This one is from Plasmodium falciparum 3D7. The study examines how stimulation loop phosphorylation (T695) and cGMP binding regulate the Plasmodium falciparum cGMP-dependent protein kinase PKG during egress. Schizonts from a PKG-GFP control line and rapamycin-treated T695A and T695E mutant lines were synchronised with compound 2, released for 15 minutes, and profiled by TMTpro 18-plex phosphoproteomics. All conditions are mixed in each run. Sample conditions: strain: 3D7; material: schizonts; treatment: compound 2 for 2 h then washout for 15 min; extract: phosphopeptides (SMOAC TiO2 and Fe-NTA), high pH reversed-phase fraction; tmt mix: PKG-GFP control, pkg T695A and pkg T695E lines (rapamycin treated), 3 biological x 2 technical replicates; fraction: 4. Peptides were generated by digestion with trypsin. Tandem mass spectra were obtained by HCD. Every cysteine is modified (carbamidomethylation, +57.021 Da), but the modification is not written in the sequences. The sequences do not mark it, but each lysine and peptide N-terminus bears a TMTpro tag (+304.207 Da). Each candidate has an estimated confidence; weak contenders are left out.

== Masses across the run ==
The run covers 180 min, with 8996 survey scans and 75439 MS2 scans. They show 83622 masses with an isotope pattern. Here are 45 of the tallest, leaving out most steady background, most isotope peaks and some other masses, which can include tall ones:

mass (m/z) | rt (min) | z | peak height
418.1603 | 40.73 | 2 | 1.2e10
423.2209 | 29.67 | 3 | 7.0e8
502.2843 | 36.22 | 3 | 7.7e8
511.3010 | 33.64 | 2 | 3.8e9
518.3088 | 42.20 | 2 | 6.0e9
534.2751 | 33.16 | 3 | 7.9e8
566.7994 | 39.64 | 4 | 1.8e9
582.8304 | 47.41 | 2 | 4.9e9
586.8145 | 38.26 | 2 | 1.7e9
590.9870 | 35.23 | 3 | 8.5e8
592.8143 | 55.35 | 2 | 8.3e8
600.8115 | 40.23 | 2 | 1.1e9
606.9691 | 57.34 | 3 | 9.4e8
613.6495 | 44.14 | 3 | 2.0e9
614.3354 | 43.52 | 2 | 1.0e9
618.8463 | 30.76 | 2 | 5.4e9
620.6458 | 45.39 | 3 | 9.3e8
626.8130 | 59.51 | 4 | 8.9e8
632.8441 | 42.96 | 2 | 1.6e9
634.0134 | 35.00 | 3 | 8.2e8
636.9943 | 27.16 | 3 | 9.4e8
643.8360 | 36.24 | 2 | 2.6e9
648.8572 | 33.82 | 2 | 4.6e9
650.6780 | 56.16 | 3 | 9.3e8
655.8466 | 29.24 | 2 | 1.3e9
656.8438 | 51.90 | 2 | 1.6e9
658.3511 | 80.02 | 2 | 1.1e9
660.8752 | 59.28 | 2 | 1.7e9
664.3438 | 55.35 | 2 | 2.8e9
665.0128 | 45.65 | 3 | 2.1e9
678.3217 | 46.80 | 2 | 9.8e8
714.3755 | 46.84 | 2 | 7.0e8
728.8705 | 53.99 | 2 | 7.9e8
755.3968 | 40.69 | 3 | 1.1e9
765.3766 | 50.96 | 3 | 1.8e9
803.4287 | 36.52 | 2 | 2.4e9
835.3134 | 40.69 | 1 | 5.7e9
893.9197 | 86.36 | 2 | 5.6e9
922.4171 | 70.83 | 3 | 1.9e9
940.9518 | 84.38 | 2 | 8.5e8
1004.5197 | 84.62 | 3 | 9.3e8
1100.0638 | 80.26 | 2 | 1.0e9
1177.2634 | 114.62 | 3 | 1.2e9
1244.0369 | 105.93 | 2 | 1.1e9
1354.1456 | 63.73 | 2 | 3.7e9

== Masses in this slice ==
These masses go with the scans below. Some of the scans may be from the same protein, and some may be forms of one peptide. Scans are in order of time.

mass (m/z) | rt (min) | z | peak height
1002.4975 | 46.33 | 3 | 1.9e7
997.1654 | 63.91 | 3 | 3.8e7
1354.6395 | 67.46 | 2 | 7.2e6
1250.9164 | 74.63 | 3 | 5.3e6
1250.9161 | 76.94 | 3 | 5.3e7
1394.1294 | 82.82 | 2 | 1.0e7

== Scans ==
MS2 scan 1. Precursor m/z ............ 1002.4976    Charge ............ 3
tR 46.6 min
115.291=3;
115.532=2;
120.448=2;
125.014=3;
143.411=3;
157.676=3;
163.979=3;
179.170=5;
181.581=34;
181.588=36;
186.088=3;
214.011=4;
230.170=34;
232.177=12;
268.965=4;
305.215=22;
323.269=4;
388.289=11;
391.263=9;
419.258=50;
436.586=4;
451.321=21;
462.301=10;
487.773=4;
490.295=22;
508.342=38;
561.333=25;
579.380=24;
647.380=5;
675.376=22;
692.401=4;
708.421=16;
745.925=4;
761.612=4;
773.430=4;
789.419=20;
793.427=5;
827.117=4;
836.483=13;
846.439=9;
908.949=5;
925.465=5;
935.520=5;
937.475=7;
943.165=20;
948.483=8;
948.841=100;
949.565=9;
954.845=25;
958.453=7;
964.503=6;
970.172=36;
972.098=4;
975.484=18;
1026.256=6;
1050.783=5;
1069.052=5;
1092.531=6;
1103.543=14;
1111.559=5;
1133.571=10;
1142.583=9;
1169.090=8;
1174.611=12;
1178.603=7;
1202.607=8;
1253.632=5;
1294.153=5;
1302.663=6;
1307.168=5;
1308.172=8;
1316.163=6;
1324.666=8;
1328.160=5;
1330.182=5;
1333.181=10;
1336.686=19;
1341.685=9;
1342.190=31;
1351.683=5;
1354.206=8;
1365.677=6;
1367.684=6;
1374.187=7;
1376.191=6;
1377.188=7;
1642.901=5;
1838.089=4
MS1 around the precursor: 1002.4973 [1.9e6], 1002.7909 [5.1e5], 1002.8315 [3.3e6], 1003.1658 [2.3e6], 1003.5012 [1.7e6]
What each peak is:
305.215 whole tag
391.263 a1
419.258 b1
451.321 y1
462.301 a2
490.295 b2
508.342 y2
561.333 b3
579.380 y3
647.380 a4
675.376 b4
708.421 y4
789.419 b5
836.483 y5
846.439 b6
949.565 y6
958.453 b7-NH3
975.484 b7
1103.543 b8
1174.611 a9
1202.607 b9
Ranking:
1. NAANNGEQVM(ox)S(ph)RGQAQLQEAGK (0.99)

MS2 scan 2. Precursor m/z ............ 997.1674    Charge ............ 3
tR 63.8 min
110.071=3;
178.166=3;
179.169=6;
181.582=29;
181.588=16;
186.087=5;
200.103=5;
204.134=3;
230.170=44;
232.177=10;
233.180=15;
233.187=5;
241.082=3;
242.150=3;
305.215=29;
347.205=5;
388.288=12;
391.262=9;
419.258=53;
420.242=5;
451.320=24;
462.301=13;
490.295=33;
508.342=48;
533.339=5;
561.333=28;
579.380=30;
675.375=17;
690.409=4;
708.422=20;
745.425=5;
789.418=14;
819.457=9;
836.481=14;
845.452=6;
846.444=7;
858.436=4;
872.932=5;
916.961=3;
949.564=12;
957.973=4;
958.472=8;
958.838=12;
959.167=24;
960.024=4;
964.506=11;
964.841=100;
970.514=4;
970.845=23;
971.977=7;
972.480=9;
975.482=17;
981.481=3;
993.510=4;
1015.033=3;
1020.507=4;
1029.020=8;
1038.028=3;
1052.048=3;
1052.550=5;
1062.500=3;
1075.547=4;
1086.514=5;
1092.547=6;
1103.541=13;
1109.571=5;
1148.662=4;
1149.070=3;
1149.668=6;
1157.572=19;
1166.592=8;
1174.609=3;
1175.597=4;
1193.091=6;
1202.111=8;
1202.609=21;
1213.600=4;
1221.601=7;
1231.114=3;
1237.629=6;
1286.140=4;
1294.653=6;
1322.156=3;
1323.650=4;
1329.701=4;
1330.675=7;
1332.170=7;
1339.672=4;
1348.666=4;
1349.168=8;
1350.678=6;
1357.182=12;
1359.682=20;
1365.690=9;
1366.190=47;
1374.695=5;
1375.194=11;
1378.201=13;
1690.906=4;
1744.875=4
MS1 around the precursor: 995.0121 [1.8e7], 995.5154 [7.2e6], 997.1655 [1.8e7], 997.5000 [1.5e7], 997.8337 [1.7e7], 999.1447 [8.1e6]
Relative to scan 1, this peptide measures about 15.99 Da lighter. Recurring here: scan 1's b8, b9, y1, y2, y3, y4, y5 and y6.
What each peak is:
305.215 whole tag
391.262 a1
419.258 b1
451.320 y1
462.301 a2
490.295 b2
508.342 y2
533.339 a3
561.333 b3
579.380 y3
675.375 b4
690.409 y4-H2O
708.422 y4
745.425 y11 2+
789.418 b5
819.457 y5-NH3
836.481 y5
845.452 y13-H3PO4 2+
846.444 b6
949.564 y6
964.506 p-H3PO4 3+
971.977 b16-H3PO4 2+
972.480 b16-H3PO4 2+ iso1
975.482 b7
1052.048 y17-H3PO4 2+
1052.550 y17-H3PO4 2+ iso1
1075.547 a8
1086.514 b8-NH3
1092.547 b18-H3PO4 2+
1103.541 b8
1148.662 y8
1174.609 a9
1202.609 b9
Ranking:
1. NAANNGEQVMS(ph)RGQAQLQEAGK (0.99)

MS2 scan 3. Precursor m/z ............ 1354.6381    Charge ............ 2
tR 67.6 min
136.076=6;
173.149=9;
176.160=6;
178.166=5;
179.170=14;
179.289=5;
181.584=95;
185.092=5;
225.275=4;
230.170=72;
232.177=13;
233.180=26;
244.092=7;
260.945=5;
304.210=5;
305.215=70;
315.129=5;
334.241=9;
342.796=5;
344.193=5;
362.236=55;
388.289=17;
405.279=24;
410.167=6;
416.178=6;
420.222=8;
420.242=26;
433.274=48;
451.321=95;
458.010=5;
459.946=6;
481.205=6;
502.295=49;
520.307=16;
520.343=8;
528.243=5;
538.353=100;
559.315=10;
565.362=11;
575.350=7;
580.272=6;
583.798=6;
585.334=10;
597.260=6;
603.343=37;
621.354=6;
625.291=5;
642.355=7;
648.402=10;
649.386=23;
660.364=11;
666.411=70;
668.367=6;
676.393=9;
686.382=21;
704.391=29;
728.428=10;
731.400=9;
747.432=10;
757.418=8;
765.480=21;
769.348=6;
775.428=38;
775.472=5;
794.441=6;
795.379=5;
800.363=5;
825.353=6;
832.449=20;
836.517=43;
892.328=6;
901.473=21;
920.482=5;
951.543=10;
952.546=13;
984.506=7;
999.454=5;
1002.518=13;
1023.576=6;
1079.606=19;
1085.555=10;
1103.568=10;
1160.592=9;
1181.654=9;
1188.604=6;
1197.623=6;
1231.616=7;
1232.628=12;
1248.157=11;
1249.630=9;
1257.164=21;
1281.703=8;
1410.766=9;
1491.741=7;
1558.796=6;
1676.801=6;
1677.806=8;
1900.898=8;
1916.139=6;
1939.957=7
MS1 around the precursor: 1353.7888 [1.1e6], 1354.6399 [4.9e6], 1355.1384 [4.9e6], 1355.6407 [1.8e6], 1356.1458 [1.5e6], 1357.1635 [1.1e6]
What each peak is:
244.092 internal-GAN(deam)
305.215 whole tag
315.129 internal-GAN(deam)A
334.241 a1
362.236 b1
405.279 a2
433.274 b2
451.321 y1
502.295 b3-H2O
520.307 b3
520.343 y2-H2O
538.353 y2
603.343 b4-H2O
621.354 b4
648.402 y3-H2O
649.386 y3-NH3
666.411 y3
704.391 b5-H3PO4
765.480 y4
775.428 b6-H3PO4
832.449 b7-H3PO4
836.517 y5
951.543 y6
999.454 b8-H3PO4
1079.606 y8
1281.703 y10
Ranking:
1. GASTT(ph)AGS(ph)TTGATTGAN(deam)AVQSK (0.90)

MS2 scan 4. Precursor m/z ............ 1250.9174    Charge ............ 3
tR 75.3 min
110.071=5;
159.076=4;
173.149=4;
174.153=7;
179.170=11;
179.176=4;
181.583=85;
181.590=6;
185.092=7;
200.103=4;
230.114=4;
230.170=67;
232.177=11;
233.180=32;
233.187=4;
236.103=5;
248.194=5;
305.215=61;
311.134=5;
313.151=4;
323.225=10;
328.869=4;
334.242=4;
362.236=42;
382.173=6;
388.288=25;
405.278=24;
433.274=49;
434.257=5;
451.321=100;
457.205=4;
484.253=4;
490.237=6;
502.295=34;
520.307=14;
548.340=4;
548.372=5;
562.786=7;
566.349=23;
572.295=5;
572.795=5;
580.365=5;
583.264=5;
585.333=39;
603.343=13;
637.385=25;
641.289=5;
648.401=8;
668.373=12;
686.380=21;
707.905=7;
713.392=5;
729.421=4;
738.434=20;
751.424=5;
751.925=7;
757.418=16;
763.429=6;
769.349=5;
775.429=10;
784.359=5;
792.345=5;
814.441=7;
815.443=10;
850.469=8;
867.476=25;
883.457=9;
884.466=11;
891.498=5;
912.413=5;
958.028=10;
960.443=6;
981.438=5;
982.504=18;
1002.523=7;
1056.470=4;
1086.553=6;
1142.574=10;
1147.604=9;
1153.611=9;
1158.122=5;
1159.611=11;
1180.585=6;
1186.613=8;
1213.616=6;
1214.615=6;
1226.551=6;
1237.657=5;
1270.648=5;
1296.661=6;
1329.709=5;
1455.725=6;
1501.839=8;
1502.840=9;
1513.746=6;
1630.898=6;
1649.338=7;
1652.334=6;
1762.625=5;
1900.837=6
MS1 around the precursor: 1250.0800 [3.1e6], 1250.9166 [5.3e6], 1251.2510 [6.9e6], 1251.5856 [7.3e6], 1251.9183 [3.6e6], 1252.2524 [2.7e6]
What each peak is:
230.114 internal-TGA
305.215 whole tag
334.242 a1
362.236 b1
405.278 a2
433.274 b2
451.321 y1
502.295 b3-H2O
520.307 b3
548.340 y2-H2O
566.349 y2
603.343 b4-H3PO4
637.385 y3
648.401 internal-QSK
707.905 y7 2+
738.434 y4
751.424 y8 2+
751.925 y8 2+ iso1
763.429 internal-QSKD
784.359 b5-H3PO4
867.476 y5
891.498 y11-H2O 2+
912.413 b7-H3PO4
982.504 y6
1158.122 y17 2+
1501.839 y8
1502.840 y8 iso1
Ranking:
1. GAST(ph)T(ph)AGS(ph)TTGATTGANAVQSKDETADK (0.20)
2. GAST(ph)TAGS(ph)T(ph)TGATTGANAVQSKDETADK (0.15)
3. GAST(ph)TAGS(ph)TT(ph)GATTGANAVQSKDETADK (0.10)
4. GAST(ph)T(ph)AGST(ph)TGATTGANAVQSKDETADK (0.10)
These differ only in where the modification sits.

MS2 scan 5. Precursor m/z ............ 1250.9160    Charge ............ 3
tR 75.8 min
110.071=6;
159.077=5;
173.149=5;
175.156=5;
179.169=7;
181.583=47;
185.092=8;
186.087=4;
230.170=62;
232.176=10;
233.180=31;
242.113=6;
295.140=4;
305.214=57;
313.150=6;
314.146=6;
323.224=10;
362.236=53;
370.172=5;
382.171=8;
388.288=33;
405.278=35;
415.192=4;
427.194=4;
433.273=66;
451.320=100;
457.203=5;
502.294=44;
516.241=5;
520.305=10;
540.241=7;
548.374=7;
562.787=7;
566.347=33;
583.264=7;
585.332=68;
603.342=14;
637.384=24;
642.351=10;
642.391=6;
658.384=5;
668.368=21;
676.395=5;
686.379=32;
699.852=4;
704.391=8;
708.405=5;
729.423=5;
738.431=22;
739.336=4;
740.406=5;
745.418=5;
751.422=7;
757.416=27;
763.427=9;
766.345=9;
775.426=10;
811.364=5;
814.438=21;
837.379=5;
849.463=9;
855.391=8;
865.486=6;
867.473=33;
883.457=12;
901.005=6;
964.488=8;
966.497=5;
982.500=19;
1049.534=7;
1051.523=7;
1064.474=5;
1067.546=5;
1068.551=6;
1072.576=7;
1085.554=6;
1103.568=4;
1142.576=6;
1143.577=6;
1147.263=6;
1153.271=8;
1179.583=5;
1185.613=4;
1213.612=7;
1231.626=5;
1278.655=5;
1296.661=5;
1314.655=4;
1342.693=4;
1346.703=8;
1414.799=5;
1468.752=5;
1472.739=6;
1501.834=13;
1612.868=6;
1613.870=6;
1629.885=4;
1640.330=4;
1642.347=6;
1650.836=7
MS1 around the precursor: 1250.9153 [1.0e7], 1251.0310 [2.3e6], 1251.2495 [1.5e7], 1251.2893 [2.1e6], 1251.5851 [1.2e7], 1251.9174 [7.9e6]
What each peak is:
305.214 whole tag
314.146 internal-GANA
362.236 b1
405.278 a2
433.273 b2
451.320 y1
502.294 b3-H2O
520.305 b3
566.347 y2
603.342 b4-H3PO4
637.384 y3
704.391 b5-H3PO4
738.431 y4
751.422 y8 2+
763.427 internal-QSKD
775.426 b6-H3PO4
849.463 y5-H2O
855.391 b6-H2O
867.473 y5
964.488 y6-H2O
982.500 y6
1414.799 y7
1501.834 y8
1612.868 y9-NH3
1613.870 y9-NH3 iso1
1629.885 y9
Ranking:
1. GAST(ph)TAGS(ph)T(ph)TGATTGANAVQSKDETADK (0.15)
2. GAST(ph)TAGS(ph)TT(ph)GATTGANAVQSKDETADK (0.15)
3. GAST(ph)TAGS(ph)TTGAT(ph)TGANAVQSKDETADK (0.10)
4. GAST(ph)TAGS(ph)TTGATT(ph)GANAVQSKDETADK (0.10)
These differ only in where the modification sits.

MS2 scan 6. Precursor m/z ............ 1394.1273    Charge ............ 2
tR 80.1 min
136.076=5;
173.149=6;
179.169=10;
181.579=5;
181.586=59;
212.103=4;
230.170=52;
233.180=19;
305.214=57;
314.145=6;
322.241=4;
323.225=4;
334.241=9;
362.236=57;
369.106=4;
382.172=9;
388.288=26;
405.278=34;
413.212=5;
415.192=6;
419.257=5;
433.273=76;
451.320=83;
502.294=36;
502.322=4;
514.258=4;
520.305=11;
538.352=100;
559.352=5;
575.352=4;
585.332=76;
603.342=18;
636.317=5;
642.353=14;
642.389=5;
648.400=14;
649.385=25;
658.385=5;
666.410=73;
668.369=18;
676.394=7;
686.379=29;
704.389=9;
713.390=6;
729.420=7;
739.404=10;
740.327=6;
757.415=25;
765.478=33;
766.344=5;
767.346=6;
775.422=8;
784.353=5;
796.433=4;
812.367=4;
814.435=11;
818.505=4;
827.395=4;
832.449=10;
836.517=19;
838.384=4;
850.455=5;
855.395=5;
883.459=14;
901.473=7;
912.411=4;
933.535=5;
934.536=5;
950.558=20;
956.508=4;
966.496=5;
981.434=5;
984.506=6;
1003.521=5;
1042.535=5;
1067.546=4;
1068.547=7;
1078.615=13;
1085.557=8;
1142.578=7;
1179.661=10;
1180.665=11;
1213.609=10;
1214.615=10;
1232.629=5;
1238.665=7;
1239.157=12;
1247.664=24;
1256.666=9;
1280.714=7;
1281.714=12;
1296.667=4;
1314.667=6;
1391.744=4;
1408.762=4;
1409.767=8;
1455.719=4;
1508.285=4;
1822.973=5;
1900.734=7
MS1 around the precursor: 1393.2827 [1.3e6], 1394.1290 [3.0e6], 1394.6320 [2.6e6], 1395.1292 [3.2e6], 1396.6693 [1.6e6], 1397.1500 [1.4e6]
What each peak is:
305.214 whole tag
314.145 internal-GANA
334.241 a1
362.236 b1
405.278 a2
413.212 internal-NAVQ
433.273 b2
451.320 y1
502.294 b3-H2O
520.305 b3
538.352 y2
603.342 b4-H3PO4
648.400 y3-H2O
649.385 y3-NH3
666.410 y3
704.389 b5-H3PO4
765.478 y4
775.422 b6-H3PO4
784.353 b5-H2O
818.505 y5-H2O
832.449 b7-H3PO4
836.517 y5
855.395 b6-H2O
912.411 b7-H2O
933.535 y6-NH3
934.536 y6-NH3 iso1
950.558 y6
1078.615 y8
1179.661 y9
1180.665 y9 iso1
1280.714 y10
1391.744 y12-NH3
1408.762 y12
Ranking:
1. GAST(ph)TAGS(ph)T(ph)TGATTGANAVQSK (0.30)
2. GAS(ph)TTAGS(ph)T(ph)TGATTGANAVQSK (0.20)
3. GAST(ph)TAGS(ph)TT(ph)GATTGANAVQSK (0.15)
4. GAS(ph)TTAGS(ph)TT(ph)GATTGANAVQSK (0.10)
These differ only in where the modification sits.

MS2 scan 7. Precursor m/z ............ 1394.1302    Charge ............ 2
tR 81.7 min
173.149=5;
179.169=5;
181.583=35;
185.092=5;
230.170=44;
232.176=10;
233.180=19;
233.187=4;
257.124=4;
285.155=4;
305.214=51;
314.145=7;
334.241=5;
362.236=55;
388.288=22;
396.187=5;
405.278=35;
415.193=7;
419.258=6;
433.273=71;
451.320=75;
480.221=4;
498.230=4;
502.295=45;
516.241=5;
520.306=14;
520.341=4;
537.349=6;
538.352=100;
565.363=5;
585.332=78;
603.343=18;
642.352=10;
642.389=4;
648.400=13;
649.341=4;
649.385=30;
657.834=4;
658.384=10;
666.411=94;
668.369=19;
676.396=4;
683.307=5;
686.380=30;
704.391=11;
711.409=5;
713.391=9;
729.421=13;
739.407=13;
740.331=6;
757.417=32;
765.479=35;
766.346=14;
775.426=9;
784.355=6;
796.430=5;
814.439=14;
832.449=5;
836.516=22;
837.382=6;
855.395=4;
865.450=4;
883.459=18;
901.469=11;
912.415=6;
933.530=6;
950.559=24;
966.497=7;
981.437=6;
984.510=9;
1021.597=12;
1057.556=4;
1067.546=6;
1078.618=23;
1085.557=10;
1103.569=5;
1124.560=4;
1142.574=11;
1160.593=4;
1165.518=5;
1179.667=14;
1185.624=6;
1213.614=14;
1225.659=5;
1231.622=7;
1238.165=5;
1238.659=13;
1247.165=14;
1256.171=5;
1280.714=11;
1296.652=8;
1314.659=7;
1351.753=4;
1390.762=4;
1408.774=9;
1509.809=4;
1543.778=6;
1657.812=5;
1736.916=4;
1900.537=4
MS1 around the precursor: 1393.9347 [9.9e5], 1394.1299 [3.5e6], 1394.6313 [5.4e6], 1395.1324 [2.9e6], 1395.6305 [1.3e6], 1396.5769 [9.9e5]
What each peak is:
257.124 internal-ANA
285.155 internal-NAV
305.214 whole tag
314.145 internal-GANA
334.241 a1
362.236 b1
405.278 a2
433.273 b2
451.320 y1
502.295 b3-H2O
520.306 b3
520.341 y2-H2O
538.352 y2
603.343 b4-H3PO4
648.400 y3-H2O
649.385 y3-NH3
666.411 y3
683.307 b4-H2O
704.391 b5-H3PO4
765.479 y4
775.426 b6-H3PO4
784.355 b5-H2O
832.449 b7-H3PO4
836.516 y5
855.395 b6-H2O
912.415 b7-H2O
933.530 y6-NH3
950.559 y6
1021.597 y7
1078.618 y8
1179.667 y9
1280.714 y10
1351.753 y11
1390.762 y12-H2O
1408.774 y12
1509.809 y13
Ranking:
1. GAST(ph)TAGS(ph)T(ph)TGATTGANAVQSK (0.45)
2. GAS(ph)TTAGS(ph)T(ph)TGATTGANAVQSK (0.35)
These differ only in where the modification sits.

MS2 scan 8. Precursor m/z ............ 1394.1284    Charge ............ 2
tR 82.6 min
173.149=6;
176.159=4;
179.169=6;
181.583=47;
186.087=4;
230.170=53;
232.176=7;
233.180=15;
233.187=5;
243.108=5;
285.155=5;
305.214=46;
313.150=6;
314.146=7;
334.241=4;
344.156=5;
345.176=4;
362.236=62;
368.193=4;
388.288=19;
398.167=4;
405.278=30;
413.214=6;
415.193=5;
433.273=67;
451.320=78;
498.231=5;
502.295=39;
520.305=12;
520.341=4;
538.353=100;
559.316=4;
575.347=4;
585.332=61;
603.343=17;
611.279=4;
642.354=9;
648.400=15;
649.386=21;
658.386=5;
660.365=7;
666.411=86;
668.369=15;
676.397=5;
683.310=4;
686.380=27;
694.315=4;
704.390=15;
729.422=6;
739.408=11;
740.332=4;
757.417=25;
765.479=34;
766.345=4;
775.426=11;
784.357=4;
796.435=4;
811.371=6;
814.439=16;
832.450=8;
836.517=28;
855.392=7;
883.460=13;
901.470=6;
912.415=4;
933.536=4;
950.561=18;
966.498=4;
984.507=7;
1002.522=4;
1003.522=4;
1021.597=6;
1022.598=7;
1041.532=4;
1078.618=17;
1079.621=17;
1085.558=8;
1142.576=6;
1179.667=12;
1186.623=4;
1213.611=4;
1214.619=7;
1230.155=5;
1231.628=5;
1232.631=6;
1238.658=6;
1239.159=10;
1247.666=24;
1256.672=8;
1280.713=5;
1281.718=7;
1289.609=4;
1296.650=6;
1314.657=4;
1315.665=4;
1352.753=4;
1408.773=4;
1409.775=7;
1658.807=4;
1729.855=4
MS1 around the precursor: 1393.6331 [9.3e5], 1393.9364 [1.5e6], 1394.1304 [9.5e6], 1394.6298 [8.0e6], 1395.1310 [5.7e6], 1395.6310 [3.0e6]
What each peak is:
186.087 internal-AN
243.108 internal-GAN
285.155 internal-NAV
305.214 whole tag
314.146 internal-GANA
334.241 a1
344.156 internal-TGAN
362.236 b1
405.278 a2
413.214 internal-NAVQ
433.273 b2
451.320 y1
502.295 b3-H3PO4
520.341 y2-H2O
538.353 y2
603.343 b4-H3PO4
648.400 y3-H2O
649.386 y3-NH3
666.411 y3
683.310 b4-H2O
704.390 b5-H3PO4
765.479 y4
775.426 b6-H3PO4
784.357 b5-H2O
832.450 b7-H3PO4
836.517 y5
855.392 b6-H2O
912.415 b7-H2O
933.536 y6-NH3
950.561 y6
1021.597 y7
1022.598 y7 iso1
1078.618 y8
1079.621 y8 iso1
1179.667 y9
1280.713 y10
1281.718 y10 iso1
1408.773 y12
1409.775 y12 iso1
Ranking:
1. GAS(ph)TTAGS(ph)T(ph)TGATTGANAVQSK (0.25)
2. GAST(ph)TAGS(ph)T(ph)TGATTGANAVQSK (0.20)
3. GAS(ph)TTAGS(ph)TT(ph)GATTGANAVQSK (0.20)
4. GAST(ph)TAGS(ph)TT(ph)GATTGANAVQSK (0.15)
These differ only in where the modification sits.

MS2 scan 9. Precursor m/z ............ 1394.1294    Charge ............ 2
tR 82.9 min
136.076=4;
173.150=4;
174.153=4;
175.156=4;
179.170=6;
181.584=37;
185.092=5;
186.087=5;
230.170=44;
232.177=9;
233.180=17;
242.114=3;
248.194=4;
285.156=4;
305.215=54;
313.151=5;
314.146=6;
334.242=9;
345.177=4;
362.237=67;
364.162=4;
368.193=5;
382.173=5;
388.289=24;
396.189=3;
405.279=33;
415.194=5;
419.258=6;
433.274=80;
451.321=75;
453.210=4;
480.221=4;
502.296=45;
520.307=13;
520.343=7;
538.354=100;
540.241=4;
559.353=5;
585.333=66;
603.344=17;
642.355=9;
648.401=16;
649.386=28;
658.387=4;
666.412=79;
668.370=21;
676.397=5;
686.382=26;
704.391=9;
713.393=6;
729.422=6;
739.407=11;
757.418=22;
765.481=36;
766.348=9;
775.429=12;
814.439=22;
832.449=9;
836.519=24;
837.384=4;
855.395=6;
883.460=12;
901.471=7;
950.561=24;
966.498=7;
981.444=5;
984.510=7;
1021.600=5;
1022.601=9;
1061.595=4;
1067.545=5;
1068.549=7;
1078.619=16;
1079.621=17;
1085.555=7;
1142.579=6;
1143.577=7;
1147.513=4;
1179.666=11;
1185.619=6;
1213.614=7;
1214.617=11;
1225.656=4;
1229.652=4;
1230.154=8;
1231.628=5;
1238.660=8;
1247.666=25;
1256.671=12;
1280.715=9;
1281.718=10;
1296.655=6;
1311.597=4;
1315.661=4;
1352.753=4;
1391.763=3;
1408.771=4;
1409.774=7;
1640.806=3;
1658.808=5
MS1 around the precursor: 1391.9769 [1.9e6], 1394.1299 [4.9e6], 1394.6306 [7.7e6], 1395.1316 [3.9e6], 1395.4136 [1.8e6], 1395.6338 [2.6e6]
What each peak is:
186.087 internal-AN
285.156 internal-NAV
305.215 whole tag
314.146 internal-GANA
334.242 a1
362.237 b1
405.279 a2
433.274 b2
451.321 y1
502.296 b3-H2O
520.307 b3
520.343 y2-H2O
538.354 y2
603.344 b4-H3PO4
648.401 y3-H2O
649.386 y3-NH3
666.412 y3
704.391 b5-H3PO4
765.481 y4
775.429 b6-H3PO4
832.449 b7-H3PO4
836.519 y5
855.395 b6-H2O
950.561 y6
1021.600 y7
1061.595 y8-NH3
1078.619 y8
1079.621 y8 iso1
1179.666 y9
1280.715 y10
1281.718 y10 iso1
1408.771 y12
1409.774 y12 iso1
Ranking:
1. GAST(ph)TAGS(ph)T(ph)TGATTGANAVQSK (0.30)
2. GAST(ph)TAGS(ph)TT(ph)GATTGANAVQSK (0.25)
3. GAST(ph)TAGST(ph)T(ph)GATTGANAVQSK (0.10)
4. GASTT(ph)AGS(ph)T(ph)TGATTGANAVQSK (0.05)
These differ only in where the modification sits.

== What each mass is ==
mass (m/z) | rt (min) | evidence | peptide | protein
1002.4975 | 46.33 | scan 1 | NAANNGEQVM(ox)S(ph)RGQAQLQEAGK | Knob-associated histidine-rich protein (Q9TY99)
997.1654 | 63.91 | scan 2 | NAANNGEQVMS(ph)RGQAQLQEAGK | Knob-associated histidine-rich protein (Q9TY99)
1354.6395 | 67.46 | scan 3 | GASTT(ph)AGS(ph)TTGATTGAN(deam)AVQSK | Knob-associated histidine-rich protein (Q9TY99)
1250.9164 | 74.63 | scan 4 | GAST(ph)T(ph)AGS(ph)TTGATTGANAVQSKDETADK (only a guess) | Knob-associated histidine-rich protein (Q9TY99), if the peptide is right
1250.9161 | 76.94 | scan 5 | GAST(ph)TAGS(ph)T(ph)TGATTGANAVQSKDETADK (only a guess) | Knob-associated histidine-rich protein (Q9TY99), if the peptide is right
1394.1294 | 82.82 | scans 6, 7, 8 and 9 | GAST(ph)TAGS(ph)T(ph)TGATTGANAVQSK (site uncertain) | Knob-associated histidine-rich protein (Q9TY99)

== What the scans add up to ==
- Scans 1, 2, 3, 7 and 8: 2 peptides of Knob-associated histidine-rich protein (PF3D7_0202000, Q9TY99). These scans cover residues 596-617 and 624-645 of its 654 residues. Scans 4, 5, 6 and 9 may belong here too.